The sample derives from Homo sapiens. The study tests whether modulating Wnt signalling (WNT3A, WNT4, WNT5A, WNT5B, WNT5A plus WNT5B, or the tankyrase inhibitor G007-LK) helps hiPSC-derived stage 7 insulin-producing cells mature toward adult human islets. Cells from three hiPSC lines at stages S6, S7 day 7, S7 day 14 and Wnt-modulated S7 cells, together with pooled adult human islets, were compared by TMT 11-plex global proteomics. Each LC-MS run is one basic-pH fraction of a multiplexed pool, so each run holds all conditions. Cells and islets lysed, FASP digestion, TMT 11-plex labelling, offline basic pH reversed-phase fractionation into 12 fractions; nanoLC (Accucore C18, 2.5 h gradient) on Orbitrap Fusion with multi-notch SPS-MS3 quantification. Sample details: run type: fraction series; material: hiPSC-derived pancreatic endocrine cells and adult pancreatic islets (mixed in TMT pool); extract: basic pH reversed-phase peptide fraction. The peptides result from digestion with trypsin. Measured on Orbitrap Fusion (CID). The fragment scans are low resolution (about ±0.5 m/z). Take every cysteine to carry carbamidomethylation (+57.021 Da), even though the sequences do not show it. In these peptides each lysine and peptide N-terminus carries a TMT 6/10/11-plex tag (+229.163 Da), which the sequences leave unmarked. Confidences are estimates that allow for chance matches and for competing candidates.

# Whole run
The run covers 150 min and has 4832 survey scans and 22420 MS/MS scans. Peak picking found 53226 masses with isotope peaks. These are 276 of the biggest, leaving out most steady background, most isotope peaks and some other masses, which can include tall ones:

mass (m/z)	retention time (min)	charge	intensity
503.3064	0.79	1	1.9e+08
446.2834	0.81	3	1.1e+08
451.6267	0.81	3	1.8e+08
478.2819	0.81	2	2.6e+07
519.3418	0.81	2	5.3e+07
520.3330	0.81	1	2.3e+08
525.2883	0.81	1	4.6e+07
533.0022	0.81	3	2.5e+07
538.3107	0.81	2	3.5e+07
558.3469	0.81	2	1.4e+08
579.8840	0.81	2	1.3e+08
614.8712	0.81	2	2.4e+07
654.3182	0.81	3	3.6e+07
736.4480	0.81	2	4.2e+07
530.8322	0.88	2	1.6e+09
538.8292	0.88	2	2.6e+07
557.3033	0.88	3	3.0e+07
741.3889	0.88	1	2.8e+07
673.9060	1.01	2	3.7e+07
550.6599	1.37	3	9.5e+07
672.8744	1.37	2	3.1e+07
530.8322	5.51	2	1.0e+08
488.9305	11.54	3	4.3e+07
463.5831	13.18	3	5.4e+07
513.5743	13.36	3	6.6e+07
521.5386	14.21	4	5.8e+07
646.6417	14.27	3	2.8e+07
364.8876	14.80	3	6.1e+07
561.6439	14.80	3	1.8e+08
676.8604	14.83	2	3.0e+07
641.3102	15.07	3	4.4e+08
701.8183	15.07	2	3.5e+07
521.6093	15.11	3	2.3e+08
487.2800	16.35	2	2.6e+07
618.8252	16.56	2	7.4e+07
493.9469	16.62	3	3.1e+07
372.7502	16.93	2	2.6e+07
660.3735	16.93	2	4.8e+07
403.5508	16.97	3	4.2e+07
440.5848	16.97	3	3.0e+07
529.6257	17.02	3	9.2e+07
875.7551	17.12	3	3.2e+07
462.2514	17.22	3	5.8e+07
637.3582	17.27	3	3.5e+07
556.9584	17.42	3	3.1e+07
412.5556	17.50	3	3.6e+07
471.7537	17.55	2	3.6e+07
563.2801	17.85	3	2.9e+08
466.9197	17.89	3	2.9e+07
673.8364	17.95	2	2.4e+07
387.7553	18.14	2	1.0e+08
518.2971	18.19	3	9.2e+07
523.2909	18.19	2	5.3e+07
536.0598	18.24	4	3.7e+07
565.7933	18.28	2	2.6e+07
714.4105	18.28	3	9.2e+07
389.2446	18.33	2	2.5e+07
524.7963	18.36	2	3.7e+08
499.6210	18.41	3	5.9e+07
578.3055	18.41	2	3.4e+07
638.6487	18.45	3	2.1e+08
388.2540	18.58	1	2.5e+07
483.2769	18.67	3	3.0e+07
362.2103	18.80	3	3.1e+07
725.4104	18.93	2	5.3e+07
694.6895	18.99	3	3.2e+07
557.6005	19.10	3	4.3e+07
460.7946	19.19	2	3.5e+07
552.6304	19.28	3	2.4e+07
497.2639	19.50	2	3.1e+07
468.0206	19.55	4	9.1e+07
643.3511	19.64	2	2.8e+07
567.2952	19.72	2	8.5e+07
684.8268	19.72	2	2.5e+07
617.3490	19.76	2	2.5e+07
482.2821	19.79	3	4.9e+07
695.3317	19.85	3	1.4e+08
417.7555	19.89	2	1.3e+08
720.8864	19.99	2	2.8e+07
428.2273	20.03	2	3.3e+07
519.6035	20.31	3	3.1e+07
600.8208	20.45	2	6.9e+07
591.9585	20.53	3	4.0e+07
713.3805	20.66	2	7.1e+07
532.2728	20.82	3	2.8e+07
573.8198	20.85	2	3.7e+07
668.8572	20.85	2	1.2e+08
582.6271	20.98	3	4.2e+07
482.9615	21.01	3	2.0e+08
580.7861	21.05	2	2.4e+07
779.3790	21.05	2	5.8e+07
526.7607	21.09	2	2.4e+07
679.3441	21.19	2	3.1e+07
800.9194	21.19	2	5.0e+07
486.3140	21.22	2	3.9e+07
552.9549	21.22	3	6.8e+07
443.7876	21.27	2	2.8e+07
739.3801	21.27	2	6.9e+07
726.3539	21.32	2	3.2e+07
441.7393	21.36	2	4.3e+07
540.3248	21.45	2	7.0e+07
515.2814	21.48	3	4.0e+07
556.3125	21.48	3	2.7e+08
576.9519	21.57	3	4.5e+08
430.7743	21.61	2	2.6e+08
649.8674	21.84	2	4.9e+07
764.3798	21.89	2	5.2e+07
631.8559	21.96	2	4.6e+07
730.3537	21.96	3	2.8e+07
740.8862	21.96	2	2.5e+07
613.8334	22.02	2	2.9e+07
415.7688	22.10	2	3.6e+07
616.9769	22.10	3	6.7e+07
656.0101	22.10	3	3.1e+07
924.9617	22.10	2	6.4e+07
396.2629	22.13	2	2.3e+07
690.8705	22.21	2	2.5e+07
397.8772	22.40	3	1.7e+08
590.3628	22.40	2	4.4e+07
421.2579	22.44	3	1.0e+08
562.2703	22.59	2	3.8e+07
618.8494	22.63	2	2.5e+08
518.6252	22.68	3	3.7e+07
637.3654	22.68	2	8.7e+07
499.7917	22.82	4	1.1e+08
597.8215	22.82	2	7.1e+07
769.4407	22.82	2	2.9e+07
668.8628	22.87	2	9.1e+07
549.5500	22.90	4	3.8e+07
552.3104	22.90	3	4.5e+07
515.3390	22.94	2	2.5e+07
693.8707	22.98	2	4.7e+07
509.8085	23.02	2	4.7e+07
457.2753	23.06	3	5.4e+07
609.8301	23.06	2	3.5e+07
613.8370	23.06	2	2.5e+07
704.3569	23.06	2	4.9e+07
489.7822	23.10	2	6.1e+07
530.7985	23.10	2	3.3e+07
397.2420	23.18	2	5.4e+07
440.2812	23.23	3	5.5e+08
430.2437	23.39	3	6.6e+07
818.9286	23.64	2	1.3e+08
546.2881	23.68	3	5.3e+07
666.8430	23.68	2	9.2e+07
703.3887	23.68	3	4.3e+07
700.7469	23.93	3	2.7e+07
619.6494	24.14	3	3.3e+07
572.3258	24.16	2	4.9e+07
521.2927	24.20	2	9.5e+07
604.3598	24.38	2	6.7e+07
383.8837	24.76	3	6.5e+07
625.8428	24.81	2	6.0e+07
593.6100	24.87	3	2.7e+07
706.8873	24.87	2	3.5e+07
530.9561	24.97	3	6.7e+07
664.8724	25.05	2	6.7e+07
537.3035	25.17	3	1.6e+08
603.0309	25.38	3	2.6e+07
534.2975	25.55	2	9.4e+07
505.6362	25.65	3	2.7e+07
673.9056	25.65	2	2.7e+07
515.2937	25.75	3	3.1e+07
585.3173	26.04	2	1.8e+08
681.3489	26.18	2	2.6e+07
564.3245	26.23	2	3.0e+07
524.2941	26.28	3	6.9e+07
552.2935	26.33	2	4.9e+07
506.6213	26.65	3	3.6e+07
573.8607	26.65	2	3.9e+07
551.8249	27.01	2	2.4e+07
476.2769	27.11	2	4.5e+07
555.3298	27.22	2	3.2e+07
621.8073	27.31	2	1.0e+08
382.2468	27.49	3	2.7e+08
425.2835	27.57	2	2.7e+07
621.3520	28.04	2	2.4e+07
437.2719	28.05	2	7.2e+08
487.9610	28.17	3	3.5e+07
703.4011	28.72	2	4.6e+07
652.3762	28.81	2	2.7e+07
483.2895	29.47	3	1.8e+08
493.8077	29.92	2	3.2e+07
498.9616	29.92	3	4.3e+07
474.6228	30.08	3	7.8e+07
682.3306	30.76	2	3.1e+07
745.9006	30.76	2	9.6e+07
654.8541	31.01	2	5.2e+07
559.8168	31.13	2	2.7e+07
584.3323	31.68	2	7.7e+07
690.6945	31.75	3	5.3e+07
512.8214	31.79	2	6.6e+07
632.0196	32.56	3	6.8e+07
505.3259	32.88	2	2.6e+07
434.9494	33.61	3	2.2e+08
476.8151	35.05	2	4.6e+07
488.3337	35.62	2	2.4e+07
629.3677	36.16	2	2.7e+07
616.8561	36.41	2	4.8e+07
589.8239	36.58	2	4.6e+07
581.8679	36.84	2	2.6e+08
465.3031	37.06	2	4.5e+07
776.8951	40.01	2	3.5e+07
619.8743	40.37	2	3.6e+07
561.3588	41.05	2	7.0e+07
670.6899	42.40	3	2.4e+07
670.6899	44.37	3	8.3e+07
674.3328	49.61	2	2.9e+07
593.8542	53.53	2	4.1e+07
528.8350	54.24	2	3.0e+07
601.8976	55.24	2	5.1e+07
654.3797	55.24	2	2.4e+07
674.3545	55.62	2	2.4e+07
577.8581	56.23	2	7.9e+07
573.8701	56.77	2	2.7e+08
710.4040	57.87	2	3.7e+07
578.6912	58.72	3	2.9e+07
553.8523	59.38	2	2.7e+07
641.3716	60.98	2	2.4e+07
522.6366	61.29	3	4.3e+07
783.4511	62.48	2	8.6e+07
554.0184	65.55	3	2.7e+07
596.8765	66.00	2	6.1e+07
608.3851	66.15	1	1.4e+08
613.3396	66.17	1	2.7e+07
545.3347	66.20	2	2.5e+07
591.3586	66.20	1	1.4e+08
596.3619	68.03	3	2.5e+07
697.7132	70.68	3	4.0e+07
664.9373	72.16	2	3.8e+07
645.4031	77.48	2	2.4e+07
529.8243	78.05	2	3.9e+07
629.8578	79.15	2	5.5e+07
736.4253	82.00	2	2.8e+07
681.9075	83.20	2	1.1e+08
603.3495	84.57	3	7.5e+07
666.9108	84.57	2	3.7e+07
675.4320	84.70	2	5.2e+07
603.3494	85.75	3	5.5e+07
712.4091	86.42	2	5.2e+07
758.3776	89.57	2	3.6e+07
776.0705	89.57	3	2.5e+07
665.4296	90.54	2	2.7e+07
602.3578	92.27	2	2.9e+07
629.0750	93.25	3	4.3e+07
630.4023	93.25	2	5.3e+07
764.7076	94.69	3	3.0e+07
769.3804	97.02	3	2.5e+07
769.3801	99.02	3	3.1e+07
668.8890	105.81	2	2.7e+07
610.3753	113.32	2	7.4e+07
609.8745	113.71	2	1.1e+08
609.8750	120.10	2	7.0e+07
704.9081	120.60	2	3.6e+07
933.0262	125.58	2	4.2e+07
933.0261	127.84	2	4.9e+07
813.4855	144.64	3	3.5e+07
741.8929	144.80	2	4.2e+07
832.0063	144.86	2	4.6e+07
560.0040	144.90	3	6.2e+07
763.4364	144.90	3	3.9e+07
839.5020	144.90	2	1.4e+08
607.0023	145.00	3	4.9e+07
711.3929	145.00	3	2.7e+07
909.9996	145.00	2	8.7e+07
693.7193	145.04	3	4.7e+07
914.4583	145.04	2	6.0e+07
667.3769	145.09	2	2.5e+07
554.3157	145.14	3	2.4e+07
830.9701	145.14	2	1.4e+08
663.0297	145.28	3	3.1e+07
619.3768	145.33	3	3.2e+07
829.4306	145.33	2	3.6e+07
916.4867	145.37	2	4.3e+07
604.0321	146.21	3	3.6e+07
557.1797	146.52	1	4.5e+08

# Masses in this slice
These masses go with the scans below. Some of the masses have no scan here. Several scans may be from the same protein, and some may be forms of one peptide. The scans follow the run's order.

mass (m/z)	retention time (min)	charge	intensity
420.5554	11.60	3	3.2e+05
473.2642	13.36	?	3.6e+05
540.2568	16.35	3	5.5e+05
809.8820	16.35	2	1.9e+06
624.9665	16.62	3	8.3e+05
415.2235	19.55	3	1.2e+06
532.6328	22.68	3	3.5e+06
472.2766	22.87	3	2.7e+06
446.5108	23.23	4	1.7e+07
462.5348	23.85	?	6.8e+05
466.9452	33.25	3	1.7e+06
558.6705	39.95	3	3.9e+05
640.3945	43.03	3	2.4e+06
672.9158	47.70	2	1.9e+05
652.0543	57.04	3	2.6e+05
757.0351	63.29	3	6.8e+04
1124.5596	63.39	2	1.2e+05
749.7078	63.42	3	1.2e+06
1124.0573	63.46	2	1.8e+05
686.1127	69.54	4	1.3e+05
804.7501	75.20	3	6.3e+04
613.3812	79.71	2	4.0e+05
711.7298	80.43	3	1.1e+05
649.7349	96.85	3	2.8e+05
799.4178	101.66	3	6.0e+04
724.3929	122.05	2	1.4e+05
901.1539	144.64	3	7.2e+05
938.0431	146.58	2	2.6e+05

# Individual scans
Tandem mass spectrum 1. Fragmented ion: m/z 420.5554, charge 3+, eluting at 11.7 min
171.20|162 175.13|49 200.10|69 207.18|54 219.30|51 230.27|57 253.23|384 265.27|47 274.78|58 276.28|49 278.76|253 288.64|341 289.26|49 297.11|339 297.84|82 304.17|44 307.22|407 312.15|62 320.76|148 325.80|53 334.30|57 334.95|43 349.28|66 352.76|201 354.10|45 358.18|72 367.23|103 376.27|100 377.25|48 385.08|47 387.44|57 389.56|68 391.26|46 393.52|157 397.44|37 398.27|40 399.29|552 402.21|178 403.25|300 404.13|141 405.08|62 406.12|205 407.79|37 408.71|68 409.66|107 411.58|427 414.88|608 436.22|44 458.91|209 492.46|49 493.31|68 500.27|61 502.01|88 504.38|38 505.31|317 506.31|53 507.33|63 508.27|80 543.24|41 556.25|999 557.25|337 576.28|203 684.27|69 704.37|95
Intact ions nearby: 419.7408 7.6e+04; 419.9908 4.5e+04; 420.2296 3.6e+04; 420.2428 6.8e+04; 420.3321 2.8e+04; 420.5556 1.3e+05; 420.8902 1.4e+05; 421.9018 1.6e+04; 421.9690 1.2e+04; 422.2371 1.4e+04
Sequence: QM(ox)AQPFHR
P(correct): 99%
Interpreted peaks: 175.13 (y1) | 312.15 (y2) | 556.25 (y4) | 278.76 (y4++) | 684.27 (y5) | 358.18 (b1) | 505.31 (b2) | 576.28 (b3) | 704.37 (b4) | 352.76 (b4++) | 543.24 (b7++) | 414.88 (parent-H2O+++) | 506.31 (b2 isotope) | 557.25 (y4 isotope)

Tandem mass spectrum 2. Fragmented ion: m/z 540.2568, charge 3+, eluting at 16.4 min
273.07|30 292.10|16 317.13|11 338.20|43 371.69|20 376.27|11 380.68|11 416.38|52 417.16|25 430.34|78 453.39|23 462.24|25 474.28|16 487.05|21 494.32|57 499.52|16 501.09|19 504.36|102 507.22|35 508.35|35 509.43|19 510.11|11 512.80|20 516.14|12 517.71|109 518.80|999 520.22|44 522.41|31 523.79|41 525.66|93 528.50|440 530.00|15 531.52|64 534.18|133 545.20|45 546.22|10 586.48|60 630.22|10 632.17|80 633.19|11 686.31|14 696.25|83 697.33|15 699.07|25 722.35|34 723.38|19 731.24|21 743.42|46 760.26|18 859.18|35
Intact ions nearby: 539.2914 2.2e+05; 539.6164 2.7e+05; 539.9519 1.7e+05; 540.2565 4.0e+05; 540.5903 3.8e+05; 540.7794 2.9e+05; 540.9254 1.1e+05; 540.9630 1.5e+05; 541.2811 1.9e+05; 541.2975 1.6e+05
Sequence: SDTYYQSPTGDR
P(correct): 90%
Interpreted peaks: 545.20 (y5) | 632.17 (y6) | 462.24 (y8++) | 696.25 (b4) | 859.18 (b5) | 494.32 (b6++) | 528.50 (b7-H2O++) | 534.18 (parent-H2O+++) | 546.22 (y5 isotope) | 633.19 (y6 isotope) | 697.33 (b4 isotope)

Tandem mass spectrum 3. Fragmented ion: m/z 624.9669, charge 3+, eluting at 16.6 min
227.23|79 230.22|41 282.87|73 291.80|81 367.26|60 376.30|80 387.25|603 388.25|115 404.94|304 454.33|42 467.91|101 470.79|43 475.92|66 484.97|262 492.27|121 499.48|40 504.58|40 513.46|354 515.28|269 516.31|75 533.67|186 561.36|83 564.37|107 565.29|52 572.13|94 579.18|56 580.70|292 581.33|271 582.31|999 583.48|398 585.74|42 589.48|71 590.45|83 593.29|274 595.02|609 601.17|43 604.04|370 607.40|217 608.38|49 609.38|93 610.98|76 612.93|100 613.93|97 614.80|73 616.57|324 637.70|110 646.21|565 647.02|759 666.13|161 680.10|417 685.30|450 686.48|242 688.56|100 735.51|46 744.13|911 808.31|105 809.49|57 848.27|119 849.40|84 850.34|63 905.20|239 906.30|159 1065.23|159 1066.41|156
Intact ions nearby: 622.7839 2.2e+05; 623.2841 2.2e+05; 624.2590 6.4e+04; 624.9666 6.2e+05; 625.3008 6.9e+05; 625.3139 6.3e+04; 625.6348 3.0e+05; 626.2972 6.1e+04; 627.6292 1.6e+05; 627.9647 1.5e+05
Sequence: HSQPECGYGLQPDR
P(correct): 99%
Interpreted peaks: 387.25 (y3) | 515.28 (y4) | 685.30 (y6) | 848.27 (y7) | 533.67 (y9++) | 646.21 (y11++) | 367.26 (b1) | 454.33 (b2) | 582.31 (b3) | 291.80 (b3++) | 808.31 (b5) | 404.94 (b5++) | 484.97 (b6++) | 513.46 (b7++) | 595.02 (b8++) | 680.10 (b10++) | 744.13 (b11++) | 564.37 (b3-H2O) | 585.74 (b8-H2O++) | 388.25 (y3 isotope) | 516.31 (y4 isotope) | 583.48 (b3 isotope) | 686.48 (y6 isotope) | 809.49 (b5 isotope) | 849.40 (y7 isotope)

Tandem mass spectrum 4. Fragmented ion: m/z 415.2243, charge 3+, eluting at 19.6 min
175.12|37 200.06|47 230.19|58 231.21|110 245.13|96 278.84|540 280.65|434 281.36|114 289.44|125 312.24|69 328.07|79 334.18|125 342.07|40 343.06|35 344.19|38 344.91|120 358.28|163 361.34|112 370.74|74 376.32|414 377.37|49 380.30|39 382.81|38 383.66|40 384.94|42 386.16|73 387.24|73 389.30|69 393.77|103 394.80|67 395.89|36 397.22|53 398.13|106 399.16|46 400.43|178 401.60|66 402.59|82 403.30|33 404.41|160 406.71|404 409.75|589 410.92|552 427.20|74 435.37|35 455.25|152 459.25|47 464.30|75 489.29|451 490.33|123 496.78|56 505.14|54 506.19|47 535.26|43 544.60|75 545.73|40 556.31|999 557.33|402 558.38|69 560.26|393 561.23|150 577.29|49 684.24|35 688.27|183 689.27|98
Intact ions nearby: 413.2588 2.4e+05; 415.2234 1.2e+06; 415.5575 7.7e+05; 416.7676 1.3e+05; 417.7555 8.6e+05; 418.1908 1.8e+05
Against scan 1, the neutral mass is about 15.99 Da lighter. The peaks in common include that scan's b1, y1, y2, y4 and y4++. Moved by the same mass, divided by the ion's charge: scan 1's b2 to 489.29, b3 to 560.26, b4 to 688.27, b4++ to 344.91, b7++ to 535.26.
Sequence: QMAQPFHR
P(correct): 99%
Interpreted peaks: 175.12 (y1) | 312.24 (y2) | 459.25 (y3) | 556.31 (y4) | 278.84 (y4++) | 358.28 (b1) | 489.29 (b2) | 245.13 (b2++) | 560.26 (b3) | 688.27 (b4) | 344.91 (b4++) | 535.26 (b7++) | 490.33 (b2 isotope) | 557.33 (y4 isotope) | 561.23 (b3 isotope) | 689.27 (b4 isotope)

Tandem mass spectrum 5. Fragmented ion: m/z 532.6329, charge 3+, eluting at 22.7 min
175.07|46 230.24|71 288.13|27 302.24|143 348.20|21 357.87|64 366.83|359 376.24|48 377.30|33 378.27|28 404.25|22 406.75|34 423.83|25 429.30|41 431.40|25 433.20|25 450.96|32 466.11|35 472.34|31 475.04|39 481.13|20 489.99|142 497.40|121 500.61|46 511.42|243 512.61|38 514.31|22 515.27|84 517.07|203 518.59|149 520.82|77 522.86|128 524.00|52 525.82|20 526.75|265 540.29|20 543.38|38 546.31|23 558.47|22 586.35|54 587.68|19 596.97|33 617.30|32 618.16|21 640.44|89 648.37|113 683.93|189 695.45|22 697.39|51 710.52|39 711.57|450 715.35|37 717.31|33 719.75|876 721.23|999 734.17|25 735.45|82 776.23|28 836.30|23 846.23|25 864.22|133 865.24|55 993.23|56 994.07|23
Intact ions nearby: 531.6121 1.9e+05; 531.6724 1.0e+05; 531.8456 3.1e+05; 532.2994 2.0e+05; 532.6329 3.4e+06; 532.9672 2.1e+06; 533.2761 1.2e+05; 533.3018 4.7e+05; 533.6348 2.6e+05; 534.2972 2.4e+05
Sequence: SSLMSEEAKR
P(correct): 99%
Interpreted peaks: 175.07 (y1) | 302.24 (y3++) | 366.83 (y4++) | 540.29 (y7++) | 640.44 (y9++) | 404.25 (b2) | 517.07 (b3) | 648.37 (b4) | 735.45 (b5) | 864.22 (b6) | 993.23 (b7) | 497.40 (b7++) | 711.57 (b9++) | 515.27 (y2-NH3) | 526.75 (parent-H2O+++) | 865.24 (b6 isotope) | 994.07 (b7 isotope)

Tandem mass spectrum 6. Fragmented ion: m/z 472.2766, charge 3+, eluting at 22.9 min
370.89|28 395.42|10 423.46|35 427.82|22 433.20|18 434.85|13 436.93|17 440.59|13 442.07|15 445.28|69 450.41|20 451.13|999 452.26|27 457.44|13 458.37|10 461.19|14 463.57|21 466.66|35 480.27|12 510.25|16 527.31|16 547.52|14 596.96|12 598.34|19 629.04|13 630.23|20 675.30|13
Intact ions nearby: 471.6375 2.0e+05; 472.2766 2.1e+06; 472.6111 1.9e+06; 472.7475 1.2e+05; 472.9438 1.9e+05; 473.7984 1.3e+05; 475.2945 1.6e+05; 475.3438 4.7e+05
Sequence: AM(ox)LNNVVRPR
P(correct): 90%
Interpreted peaks: 370.89 (y6++) | 427.82 (y7++)

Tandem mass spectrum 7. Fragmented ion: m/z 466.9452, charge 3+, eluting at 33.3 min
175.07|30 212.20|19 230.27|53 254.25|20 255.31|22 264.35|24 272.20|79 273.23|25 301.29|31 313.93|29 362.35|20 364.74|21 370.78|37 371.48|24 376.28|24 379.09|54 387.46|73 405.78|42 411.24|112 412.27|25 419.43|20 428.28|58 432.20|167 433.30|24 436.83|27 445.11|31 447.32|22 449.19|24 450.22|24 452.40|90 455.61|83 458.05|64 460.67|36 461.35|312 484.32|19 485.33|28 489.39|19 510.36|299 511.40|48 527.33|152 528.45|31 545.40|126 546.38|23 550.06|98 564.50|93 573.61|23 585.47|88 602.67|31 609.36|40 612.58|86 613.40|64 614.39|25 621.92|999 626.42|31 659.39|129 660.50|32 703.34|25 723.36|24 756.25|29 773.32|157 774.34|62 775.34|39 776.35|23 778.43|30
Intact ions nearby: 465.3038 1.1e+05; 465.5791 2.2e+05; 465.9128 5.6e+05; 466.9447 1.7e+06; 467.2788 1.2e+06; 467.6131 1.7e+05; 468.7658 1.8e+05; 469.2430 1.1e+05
Sequence: AMLNNVVRPR
P(correct): 99%
Interpreted peaks: 175.07 (y1) | 272.20 (y2) | 527.33 (y4) | 626.42 (y5) | 370.78 (y6++) | 550.06 (y9++) | 301.29 (b1) | 432.20 (b2) | 545.40 (b3) | 659.39 (b4) | 773.32 (b5) | 564.50 (b8++) | 411.24 (y3-NH3) | 510.36 (y4-NH3) | 461.35 (parent-H2O+++) | 412.27 (y3-NH3 isotope) | 433.30 (b2 isotope) | 511.40 (y4-NH3 isotope) | 528.45 (y4 isotope) | 546.38 (b3 isotope) | 660.50 (b4 isotope) | 774.34 (b5 isotope)

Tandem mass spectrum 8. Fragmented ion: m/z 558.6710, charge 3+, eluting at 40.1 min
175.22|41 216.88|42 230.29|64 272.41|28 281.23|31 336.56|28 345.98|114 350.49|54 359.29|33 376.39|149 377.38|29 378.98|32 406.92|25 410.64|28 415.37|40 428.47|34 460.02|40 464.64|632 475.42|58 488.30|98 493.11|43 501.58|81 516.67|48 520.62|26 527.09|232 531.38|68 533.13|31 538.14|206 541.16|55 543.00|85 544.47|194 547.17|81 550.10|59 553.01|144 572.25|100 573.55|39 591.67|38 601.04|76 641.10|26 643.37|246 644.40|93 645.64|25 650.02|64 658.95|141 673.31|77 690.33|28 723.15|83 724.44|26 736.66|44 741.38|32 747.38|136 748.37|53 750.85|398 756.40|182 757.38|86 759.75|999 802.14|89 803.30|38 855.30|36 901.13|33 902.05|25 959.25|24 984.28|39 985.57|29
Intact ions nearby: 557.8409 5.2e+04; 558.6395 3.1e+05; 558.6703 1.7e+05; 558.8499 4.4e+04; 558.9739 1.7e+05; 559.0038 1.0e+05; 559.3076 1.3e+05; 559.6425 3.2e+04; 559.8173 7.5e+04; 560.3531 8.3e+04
Sequence: RALELDGQSVK
P(correct): 99%
Interpreted peaks: 376.39 (y1) | 475.42 (y2) | 690.33 (y4) | 345.98 (y4++) | 747.38 (y5) | 488.30 (y7++) | 406.92 (b5++) | 464.64 (b6++) | 650.02 (b10++) | 359.29 (y1-NH3) | 377.38 (y1 isotope) | 748.37 (y5 isotope)

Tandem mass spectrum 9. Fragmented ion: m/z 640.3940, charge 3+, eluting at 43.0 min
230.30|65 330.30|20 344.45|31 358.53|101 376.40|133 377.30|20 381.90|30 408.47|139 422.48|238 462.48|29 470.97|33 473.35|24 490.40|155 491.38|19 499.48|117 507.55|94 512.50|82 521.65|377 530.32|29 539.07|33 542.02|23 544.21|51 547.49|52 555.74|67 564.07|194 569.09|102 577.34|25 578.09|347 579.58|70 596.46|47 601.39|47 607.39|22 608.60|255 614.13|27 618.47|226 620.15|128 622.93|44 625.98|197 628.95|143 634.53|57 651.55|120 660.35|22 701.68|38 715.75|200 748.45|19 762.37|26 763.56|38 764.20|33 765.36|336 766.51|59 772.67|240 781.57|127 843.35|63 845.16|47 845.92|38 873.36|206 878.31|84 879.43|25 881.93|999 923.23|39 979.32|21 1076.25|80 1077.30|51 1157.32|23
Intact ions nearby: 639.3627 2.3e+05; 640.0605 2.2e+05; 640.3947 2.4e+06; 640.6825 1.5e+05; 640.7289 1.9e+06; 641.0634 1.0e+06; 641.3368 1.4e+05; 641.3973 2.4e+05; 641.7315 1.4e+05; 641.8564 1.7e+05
Sequence: QKQPTIFQNK
P(correct): 99%
Interpreted peaks: 376.40 (y1) | 490.40 (y2) | 618.47 (y3) | 765.36 (y4) | 539.07 (y7++) | 781.57 (y9++) | 422.48 (b3++) | 470.97 (b4++) | 578.09 (b6++) | 651.55 (b7++) | 473.35 (y2-NH3) | 601.39 (y3-NH3) | 512.50 (b5-H2O++) | 569.09 (b6-H2O++) | 330.30 (a1) | 358.53 (b2++ or b1) | 521.65 (b5++ or y9+++) | 715.75 (b8++ or b2) | 772.67 (b9++ or y9-H2O++) | 377.30 (y1 isotope) | 491.38 (y2 isotope) | 766.51 (y4 isotope)

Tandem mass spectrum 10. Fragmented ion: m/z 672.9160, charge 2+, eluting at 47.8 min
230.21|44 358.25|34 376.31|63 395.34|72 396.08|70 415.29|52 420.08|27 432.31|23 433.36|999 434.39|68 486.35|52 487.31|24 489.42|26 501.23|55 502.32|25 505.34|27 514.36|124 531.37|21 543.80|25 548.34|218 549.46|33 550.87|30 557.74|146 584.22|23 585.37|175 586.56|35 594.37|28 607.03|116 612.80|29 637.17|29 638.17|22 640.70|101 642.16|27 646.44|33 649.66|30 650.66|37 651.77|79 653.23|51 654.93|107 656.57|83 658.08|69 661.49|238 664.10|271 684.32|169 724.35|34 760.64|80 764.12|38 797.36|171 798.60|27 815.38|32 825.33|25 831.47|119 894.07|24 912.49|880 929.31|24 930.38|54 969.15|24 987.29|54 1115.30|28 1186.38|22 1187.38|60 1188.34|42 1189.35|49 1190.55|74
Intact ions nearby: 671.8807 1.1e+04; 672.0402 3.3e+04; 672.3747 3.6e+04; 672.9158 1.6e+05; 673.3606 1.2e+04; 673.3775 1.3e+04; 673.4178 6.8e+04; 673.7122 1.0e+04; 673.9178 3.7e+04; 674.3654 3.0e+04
Sequence: unknown

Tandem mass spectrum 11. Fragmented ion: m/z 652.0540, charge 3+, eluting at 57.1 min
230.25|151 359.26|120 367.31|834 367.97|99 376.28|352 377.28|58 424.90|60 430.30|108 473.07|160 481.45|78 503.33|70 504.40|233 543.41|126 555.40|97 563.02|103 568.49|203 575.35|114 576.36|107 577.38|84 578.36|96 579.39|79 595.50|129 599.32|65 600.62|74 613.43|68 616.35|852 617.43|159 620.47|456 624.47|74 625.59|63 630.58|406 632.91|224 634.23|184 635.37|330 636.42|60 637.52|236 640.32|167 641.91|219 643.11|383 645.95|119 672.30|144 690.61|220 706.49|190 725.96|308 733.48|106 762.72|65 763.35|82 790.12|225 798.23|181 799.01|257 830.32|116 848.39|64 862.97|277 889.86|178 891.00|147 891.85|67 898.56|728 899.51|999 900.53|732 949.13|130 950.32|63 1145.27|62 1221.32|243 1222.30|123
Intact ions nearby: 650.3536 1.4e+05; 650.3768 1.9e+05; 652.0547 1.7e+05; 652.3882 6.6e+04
Sequence: EAIEGTYIDKK
P(correct): 99%
Interpreted peaks: 376.28 (y1) | 733.48 (y2) | 367.31 (y2++) | 848.39 (y3) | 424.90 (y3++) | 481.45 (y4++) | 563.02 (y5++) | 613.43 (y6++) | 641.91 (y7++) | 706.49 (y8++) | 763.35 (y9++) | 430.30 (b2) | 543.41 (b3) | 672.30 (b4) | 830.32 (b6) | 790.12 (b10++) | 632.91 (y7-H2O++) | 359.26 (b1 or y1-NH3) | 377.28 (y1 isotope)

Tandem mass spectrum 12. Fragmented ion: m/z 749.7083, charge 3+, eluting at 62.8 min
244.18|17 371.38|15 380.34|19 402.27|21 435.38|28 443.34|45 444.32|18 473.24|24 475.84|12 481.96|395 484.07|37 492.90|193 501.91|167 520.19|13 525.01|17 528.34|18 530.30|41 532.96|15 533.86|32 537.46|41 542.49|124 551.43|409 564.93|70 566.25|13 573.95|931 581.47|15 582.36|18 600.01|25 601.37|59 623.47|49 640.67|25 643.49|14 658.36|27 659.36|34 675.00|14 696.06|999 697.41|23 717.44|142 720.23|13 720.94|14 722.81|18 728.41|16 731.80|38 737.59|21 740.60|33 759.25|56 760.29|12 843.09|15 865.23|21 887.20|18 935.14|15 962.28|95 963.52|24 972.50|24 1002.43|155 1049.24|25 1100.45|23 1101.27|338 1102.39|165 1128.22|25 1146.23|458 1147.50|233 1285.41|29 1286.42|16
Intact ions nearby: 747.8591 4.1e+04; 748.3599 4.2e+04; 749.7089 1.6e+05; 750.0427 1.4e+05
Sequence: NVSAGTQDVPSPPSDYVER
P(correct): 99%
Interpreted peaks: 865.23 (y7) | 962.28 (y8) | 481.96 (y8++) | 1049.24 (y9) | 1146.23 (y10) | 573.95 (y10++) | 623.47 (y11++) | 443.34 (b2) | 530.30 (b3) | 601.37 (b4) | 658.36 (b5) | 759.25 (b6) | 1002.43 (b8) | 501.91 (b8++) | 1101.27 (b9) | 551.43 (b9++) | 600.01 (b10++) | 1285.41 (b11) | 740.60 (b13++) | 972.50 (b17++) | 542.49 (b9-H2O++) | 444.32 (b2 isotope) | 760.29 (b6 isotope) | 1102.39 (b9 isotope) | 1286.42 (b11 isotope)

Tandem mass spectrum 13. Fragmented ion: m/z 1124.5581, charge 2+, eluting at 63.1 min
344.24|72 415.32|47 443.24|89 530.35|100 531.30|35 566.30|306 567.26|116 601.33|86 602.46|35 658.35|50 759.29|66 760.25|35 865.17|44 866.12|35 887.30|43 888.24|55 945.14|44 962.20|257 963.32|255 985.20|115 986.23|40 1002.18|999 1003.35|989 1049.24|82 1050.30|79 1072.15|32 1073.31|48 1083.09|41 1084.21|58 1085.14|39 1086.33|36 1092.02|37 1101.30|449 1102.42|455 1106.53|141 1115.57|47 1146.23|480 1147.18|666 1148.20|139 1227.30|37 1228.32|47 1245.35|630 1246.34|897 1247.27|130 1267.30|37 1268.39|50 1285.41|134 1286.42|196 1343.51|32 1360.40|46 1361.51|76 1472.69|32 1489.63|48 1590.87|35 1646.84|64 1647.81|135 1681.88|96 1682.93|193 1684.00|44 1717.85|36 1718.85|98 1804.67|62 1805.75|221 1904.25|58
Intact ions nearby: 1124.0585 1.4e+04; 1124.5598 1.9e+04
Relative to scan 12, the neutral mass is about 1.00 Da heavier. Recurring here: that scan's b3, b4, b5, b6, y7, y8, y9 and y10.
Sequence: NVSAGTQ(deam)DVPSPPSDYVER
P(correct): 60%
Alternative assignments: NVSAGTQDVPSPPSDYVER with an M+1 precursor (30%)
The 1 Da shift has two readings: isotope or deamidation.
Interpreted peaks (best match): 566.30 (y4) | 865.17 (y7) | 962.20 (y8) | 1049.24 (y9) | 1146.23 (y10) | 1245.35 (y11) | 1360.40 (y12) | 1489.63 (y13) | 1647.81 (y15) | 1718.85 (y16) | 1805.75 (y17) | 344.24 (b1) | 443.24 (b2) | 530.35 (b3) | 601.33 (b4) | 658.35 (b5) | 759.29 (b6) | 888.24 (b7) | 1102.42 (b9) | 1286.42 (b11) | 1682.93 (b15) | 1343.51 (y12-NH3) | 1472.69 (y13-NH3) | 985.20 (b8-H2O) | 1268.39 (b11-H2O) | 415.32 (a2) | 1115.57 (parent-H2O++) | 531.30 (b3 isotope) | 567.26 (y4 isotope) | 602.46 (b4 isotope) | 760.25 (b6 isotope) | 986.23 (b8-H2O isotope) | 1684.00 (b15 isotope)

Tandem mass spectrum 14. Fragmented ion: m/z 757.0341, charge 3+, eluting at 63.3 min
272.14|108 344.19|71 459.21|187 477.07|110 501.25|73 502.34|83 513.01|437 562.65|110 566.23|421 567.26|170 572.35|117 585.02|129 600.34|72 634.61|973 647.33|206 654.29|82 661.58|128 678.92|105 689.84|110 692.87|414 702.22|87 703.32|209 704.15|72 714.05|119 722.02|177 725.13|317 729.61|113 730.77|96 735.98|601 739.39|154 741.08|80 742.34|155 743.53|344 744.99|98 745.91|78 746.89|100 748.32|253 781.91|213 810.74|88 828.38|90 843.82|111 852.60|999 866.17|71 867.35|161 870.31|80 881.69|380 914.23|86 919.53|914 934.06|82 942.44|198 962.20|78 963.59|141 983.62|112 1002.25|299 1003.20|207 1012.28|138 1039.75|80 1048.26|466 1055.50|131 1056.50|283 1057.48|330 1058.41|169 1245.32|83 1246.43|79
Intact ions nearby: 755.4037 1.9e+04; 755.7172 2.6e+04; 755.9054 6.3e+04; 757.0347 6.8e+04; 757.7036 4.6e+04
Sequence: not identified

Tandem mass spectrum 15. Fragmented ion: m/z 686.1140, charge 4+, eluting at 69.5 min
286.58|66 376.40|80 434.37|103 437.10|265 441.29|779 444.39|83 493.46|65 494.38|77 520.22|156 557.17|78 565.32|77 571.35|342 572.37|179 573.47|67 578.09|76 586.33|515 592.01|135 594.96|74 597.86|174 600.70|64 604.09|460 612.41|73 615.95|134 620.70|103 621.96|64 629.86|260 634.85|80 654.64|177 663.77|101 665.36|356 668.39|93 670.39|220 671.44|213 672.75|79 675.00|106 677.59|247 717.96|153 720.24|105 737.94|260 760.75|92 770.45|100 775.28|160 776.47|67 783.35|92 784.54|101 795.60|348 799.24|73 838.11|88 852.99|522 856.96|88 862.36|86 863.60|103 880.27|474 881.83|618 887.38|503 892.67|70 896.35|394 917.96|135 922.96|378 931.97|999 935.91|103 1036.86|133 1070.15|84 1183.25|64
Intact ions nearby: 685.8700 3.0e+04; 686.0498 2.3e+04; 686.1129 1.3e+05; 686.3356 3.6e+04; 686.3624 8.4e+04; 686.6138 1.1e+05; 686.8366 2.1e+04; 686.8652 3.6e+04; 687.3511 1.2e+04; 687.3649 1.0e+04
Sequence: IKGDIGQSTDDDSAPLVHCVR
P(correct): 99%
Interpreted peaks: 434.37 (y3) | 571.35 (y4) | 670.39 (y5) | 783.35 (y6) | 880.27 (y7) | 634.85 (y11++) | 935.91 (y17++) | 437.10 (b4++) | 493.46 (b5++) | 896.35 (b13++) | 931.97 (b14++) | 1036.86 (b16++) | 770.45 (b18+++) | 672.75 (a2) | 586.33 (y16+++ or b7++)

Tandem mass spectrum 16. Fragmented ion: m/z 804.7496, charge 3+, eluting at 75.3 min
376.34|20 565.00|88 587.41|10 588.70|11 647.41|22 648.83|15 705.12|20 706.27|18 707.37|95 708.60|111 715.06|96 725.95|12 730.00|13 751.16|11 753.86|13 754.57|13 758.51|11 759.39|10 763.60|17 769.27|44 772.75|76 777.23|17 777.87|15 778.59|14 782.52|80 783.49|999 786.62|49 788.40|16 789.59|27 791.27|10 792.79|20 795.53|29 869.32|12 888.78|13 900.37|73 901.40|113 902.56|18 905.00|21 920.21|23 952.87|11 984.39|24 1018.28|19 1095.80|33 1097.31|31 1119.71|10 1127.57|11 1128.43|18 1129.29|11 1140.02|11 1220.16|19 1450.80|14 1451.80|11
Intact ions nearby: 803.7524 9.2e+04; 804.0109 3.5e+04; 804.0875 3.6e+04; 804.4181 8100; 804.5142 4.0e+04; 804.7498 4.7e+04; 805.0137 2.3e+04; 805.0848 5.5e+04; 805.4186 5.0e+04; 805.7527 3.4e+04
Sequence: M(ox)METMDQGDVIIRPSSK
P(correct): 70%
Alternative assignments: MM(ox)ETMDQGDVIIRPSSK (25%)
The site of the modification is ambiguous.
Interpreted peaks (best match): 376.34 (y1) | 647.41 (y4) | 565.00 (y8++) | 715.06 (y11++) | 772.75 (y12++) | 984.39 (b6) | 786.62 (y5-NH3)

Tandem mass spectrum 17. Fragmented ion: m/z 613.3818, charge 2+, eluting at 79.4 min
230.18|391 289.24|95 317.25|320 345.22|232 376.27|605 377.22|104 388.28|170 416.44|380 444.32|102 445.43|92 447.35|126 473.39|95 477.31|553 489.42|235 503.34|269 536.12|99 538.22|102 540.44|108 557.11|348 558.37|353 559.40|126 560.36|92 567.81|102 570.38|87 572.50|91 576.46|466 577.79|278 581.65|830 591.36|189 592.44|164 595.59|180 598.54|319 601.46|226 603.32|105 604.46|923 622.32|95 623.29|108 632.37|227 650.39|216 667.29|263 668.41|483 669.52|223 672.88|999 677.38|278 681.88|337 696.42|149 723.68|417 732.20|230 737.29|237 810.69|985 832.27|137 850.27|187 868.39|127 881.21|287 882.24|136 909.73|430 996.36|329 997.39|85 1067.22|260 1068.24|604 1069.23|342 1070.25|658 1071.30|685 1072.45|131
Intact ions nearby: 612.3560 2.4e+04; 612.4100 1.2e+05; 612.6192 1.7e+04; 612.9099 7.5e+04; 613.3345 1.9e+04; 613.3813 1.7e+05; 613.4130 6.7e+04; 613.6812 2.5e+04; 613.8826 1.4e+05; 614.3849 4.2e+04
Sequence: SVSFSLK
P(correct): 99%
Interpreted peaks: 376.27 (y1) | 489.42 (y2) | 576.46 (y3) | 723.68 (y4) | 810.69 (y5) | 909.73 (y6) | 317.25 (b1) | 416.44 (b2) | 503.34 (b3) | 650.39 (b4) | 632.37 (b4-H2O) | 289.24 (a1) | 388.28 (a2) | 604.46 (parent-H2O++) | 377.22 (y1 isotope)

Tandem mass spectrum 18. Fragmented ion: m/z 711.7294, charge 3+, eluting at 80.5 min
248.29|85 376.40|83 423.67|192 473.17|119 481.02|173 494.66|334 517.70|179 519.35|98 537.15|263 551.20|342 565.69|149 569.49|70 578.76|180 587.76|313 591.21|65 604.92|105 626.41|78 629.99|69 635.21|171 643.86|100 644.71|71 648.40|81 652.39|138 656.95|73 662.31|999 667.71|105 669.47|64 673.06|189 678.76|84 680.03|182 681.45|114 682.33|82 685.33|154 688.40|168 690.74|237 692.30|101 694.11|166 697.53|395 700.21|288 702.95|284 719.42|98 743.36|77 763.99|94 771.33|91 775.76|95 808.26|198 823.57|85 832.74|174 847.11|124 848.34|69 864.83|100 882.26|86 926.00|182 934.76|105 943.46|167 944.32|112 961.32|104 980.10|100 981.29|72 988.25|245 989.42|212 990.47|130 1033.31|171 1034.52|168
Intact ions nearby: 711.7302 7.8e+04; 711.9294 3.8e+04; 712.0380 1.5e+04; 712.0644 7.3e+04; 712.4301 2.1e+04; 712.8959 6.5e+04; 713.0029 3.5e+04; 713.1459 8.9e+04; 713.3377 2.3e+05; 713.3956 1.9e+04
Sequence: KEEVQTLQAELACR
P(correct): 99%
Interpreted peaks: 519.35 (y4) | 648.40 (y5) | 719.42 (y6) | 481.02 (y8++) | 643.86 (b7++) | 743.36 (b9++) | 808.26 (b10++) | 864.83 (b11++) | 980.10 (b13++) | 688.40 (a2) | 587.76 (b6++ or b1)

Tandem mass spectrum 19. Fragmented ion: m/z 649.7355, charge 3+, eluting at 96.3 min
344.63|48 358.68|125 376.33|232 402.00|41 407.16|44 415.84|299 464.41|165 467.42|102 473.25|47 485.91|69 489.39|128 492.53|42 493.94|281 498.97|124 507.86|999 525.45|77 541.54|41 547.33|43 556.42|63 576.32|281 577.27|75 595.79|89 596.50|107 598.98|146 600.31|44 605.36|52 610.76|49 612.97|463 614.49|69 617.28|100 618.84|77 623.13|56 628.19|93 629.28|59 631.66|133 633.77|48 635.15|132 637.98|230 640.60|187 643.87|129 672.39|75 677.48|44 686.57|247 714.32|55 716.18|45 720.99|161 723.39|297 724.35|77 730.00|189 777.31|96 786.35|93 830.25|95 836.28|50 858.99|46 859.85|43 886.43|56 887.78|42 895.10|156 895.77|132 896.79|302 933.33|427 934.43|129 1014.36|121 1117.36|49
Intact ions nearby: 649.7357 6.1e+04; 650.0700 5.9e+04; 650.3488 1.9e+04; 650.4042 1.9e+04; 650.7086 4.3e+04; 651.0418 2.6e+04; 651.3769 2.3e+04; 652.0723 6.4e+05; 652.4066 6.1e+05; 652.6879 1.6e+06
Sequence: KENPSPLFSIK
P(correct): 99%
Interpreted peaks: 376.33 (y1) | 489.39 (y2) | 576.32 (y3) | 723.39 (y4) | 933.33 (y6) | 467.42 (y6++) | 358.68 (b2++) | 415.84 (b3++) | 464.41 (b4++) | 1014.36 (b5) | 507.86 (b5++) | 556.42 (b6++) | 612.97 (b7++) | 686.57 (b8++) | 730.00 (b9++) | 786.35 (b10++) | 498.97 (b5-H2O++) | 720.99 (b9-H2O++) | 643.87 (parent-H2O+++) | 577.27 (y3 isotope) | 724.35 (y4 isotope) | 934.43 (y6 isotope)

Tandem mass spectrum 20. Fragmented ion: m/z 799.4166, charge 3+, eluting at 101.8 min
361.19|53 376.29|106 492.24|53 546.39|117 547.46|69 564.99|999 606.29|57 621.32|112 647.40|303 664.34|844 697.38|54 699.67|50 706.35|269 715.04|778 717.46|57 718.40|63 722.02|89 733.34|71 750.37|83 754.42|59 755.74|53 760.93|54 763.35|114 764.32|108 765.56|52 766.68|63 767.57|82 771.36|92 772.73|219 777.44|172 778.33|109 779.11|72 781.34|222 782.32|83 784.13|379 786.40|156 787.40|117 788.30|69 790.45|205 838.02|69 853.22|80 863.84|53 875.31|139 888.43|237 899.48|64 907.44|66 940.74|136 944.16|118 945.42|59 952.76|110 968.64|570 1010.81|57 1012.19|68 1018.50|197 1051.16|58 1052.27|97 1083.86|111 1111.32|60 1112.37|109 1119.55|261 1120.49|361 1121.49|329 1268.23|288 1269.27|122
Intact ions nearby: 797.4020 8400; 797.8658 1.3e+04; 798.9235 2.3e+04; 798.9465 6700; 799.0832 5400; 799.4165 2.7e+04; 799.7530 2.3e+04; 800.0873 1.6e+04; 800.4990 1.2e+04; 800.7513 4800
Sequence: MMETMDQGDVIIRPSSK
P(correct): 99%
Interpreted peaks: 376.29 (y1) | 647.40 (y4) | 564.99 (y8++) | 715.04 (y11++) | 772.73 (y12++) | 838.02 (y13++) | 888.43 (y14++) | 1018.50 (y16++) | 361.19 (b1) | 492.24 (b2) | 621.32 (b3) | 853.22 (b5) | 968.64 (b6) | 875.31 (b13++) | 786.40 (y5-NH3) | 899.48 (y6-NH3) | 944.16 (y15-H2O++)

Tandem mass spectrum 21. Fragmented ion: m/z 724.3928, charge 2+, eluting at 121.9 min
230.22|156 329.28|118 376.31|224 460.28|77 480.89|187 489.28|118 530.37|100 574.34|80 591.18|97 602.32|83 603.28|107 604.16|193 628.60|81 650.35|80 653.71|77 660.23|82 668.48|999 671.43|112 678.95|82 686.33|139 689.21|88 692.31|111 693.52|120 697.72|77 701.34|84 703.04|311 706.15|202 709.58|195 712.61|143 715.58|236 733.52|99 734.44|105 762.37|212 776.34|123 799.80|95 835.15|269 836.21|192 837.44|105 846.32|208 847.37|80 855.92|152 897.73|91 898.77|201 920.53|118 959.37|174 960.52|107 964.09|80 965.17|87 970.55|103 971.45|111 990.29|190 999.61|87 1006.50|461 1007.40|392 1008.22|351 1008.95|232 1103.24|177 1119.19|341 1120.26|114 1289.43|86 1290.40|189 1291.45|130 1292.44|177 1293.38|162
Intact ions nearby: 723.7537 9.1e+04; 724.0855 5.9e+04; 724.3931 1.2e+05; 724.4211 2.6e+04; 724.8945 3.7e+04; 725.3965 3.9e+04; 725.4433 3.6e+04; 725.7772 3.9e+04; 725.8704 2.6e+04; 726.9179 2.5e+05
Sequence: VCLCPMIIGR
P(correct): 90%
Interpreted peaks: 686.33 (y6) | 846.32 (y7) | 959.37 (y8) | 1119.19 (y9) | 329.28 (b1) | 489.28 (b2) | 602.32 (b3) | 762.37 (b4) | 990.29 (b6) | 1103.24 (b7) | 574.34 (a3) | 715.58 (parent-H2O++) | 847.37 (y7 isotope) | 960.52 (y8 isotope) | 1120.26 (y9 isotope)

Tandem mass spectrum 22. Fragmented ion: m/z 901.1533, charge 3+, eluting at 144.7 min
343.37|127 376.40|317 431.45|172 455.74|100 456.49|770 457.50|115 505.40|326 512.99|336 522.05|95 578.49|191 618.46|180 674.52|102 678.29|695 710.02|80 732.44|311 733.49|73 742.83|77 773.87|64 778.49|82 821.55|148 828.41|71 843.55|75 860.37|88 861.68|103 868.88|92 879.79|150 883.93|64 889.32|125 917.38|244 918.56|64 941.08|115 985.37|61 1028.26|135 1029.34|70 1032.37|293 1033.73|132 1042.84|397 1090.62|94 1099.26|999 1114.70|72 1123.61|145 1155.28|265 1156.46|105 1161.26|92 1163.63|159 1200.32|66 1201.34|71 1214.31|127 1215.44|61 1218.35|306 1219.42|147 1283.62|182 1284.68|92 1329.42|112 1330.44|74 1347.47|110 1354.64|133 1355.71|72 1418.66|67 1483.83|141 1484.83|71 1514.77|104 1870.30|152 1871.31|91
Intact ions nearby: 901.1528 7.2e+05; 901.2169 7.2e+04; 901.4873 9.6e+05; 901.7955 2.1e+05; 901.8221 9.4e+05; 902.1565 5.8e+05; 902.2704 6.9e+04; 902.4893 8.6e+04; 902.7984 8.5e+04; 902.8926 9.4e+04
Sequence: LIPPQTYLQAEGEDGQNLEK
P(correct): 99%
Interpreted peaks: 376.40 (y1) | 505.40 (y2) | 618.46 (y3) | 732.44 (y4) | 860.37 (y5) | 917.38 (y6) | 1032.37 (y7) | 1218.35 (y9) | 1347.47 (y10) | 674.52 (y10++) | 1418.66 (y11) | 710.02 (y11++) | 773.87 (y12++) | 1123.61 (y18++) | 343.37 (b1) | 456.49 (b2) | 778.49 (b5) | 879.79 (b6) | 522.05 (b7++) | 578.49 (b8++) | 1283.62 (b9) | 1354.64 (b10) | 678.29 (b10++) | 1483.83 (b11) | 742.83 (b11++) | 985.37 (b16++) | 1042.84 (b17++) | 1099.26 (b18++) | 1163.63 (b19++) | 843.55 (y5-NH3) | 821.55 (y13-H2O++) | 1114.70 (y18-H2O++) | 861.68 (b6-H2O) | 883.93 (b14-H2O++) | 1033.73 (b17-H2O++) | 457.50 (b2 isotope) | 918.56 (y6 isotope) | 1219.42 (y9 isotope) | 1284.68 (b9 isotope) | 1355.71 (b10 isotope) | 1484.83 (b11 isotope)

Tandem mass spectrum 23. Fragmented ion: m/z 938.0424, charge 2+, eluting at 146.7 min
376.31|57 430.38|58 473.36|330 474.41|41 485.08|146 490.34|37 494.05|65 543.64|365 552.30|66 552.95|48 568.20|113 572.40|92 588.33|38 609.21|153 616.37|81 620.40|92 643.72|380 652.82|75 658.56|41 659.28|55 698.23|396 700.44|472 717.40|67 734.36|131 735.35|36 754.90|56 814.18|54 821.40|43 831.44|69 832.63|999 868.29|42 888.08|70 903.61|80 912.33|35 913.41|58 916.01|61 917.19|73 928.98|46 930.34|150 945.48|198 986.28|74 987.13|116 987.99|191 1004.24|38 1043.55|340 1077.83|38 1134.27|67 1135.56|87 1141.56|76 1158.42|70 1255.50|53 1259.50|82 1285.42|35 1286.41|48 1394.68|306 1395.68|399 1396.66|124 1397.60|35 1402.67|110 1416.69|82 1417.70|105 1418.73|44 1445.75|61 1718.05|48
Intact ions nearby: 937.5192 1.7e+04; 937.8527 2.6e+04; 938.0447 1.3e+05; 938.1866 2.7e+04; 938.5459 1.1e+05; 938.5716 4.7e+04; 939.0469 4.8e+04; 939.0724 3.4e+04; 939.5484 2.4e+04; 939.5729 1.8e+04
Sequence: SLWTDIPVNFPK
P(correct): 99%
Interpreted peaks: 376.31 (y1) | 473.36 (y2) | 620.40 (y3) | 734.36 (y4) | 930.34 (y6) | 1043.55 (y7) | 1158.42 (y8) | 1259.50 (y9) | 1445.75 (y10) | 430.38 (b2) | 616.37 (b3) | 832.63 (b5) | 945.48 (b6) | 1255.50 (b9) | 1402.67 (b10) | 913.41 (y6-NH3) | 814.18 (b5-H2O) | 588.33 (a3) | 928.98 (parent-H2O++) | 474.41 (y2 isotope) | 735.35 (y4 isotope)

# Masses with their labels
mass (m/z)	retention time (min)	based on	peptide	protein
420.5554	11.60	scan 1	QM(ox)AQPFHR	ERCC2
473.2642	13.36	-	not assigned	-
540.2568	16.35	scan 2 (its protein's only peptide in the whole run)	SDTYYQSPTGDR	MBD1 (rests on one peptide)
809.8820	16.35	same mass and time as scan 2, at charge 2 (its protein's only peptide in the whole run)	SDTYYQSPTGDR	MBD1 (rests on one peptide)
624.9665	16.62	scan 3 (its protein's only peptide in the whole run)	HSQPECGYGLQPDR	GPCPD1 (rests on one peptide)
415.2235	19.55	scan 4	QMAQPFHR	ERCC2
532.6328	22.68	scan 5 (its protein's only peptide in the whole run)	SSLMSEEAKR	STX8 (rests on one peptide)
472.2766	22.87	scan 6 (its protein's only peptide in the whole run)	AM(ox)LNNVVRPR	HTATIP2 (rests on one peptide)
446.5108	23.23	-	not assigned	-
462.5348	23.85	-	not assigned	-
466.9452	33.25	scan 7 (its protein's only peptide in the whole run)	AMLNNVVRPR	HTATIP2 (rests on one peptide)
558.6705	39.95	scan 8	RALELDGQSVK	STUB1
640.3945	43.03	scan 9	QKQPTIFQNK	RPS11
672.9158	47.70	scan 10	not assigned	-
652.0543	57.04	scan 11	EAIEGTYIDKK	RPS11
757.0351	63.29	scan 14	not assigned	-
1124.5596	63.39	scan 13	NVSAGTQ(deam)DVPSPPSDYVER (uncertain)	OCLN
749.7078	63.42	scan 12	NVSAGTQDVPSPPSDYVER	OCLN
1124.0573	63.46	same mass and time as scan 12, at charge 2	NVSAGTQDVPSPPSDYVER	OCLN
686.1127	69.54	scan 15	IKGDIGQSTDDDSAPLVHCVR	HTT
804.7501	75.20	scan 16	M(ox)METMDQGDVIIRPSSK (site uncertain)	SUPT6H
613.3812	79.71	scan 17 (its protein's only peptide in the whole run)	SVSFSLK	ORC2 (rests on one peptide)
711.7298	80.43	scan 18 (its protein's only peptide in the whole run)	KEEVQTLQAELACR	CCDC186 (rests on one peptide)
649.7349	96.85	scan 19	KENPSPLFSIK	PHRF1
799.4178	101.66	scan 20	MMETMDQGDVIIRPSSK	SUPT6H
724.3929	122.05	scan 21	VCLCPMIIGR	ERCC2
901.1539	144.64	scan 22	LIPPQTYLQAEGEDGQNLEK	CUL7
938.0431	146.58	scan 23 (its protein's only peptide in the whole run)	SLWTDIPVNFPK	GALC (rests on one peptide)

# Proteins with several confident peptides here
- Scans 1, 4 and 21: 2 peptides of General transcription and DNA repair factor IIH helicase subunit XPD (ERCC2, P18074). These scans cover residues 488-497 and 723-730 of its 760 residues.
- Scans 9 and 11: 2 peptides of Small ribosomal subunit protein uS17 (RPS11, P62280). These scans cover residues 11-20 and 49-59 of its 158 residues.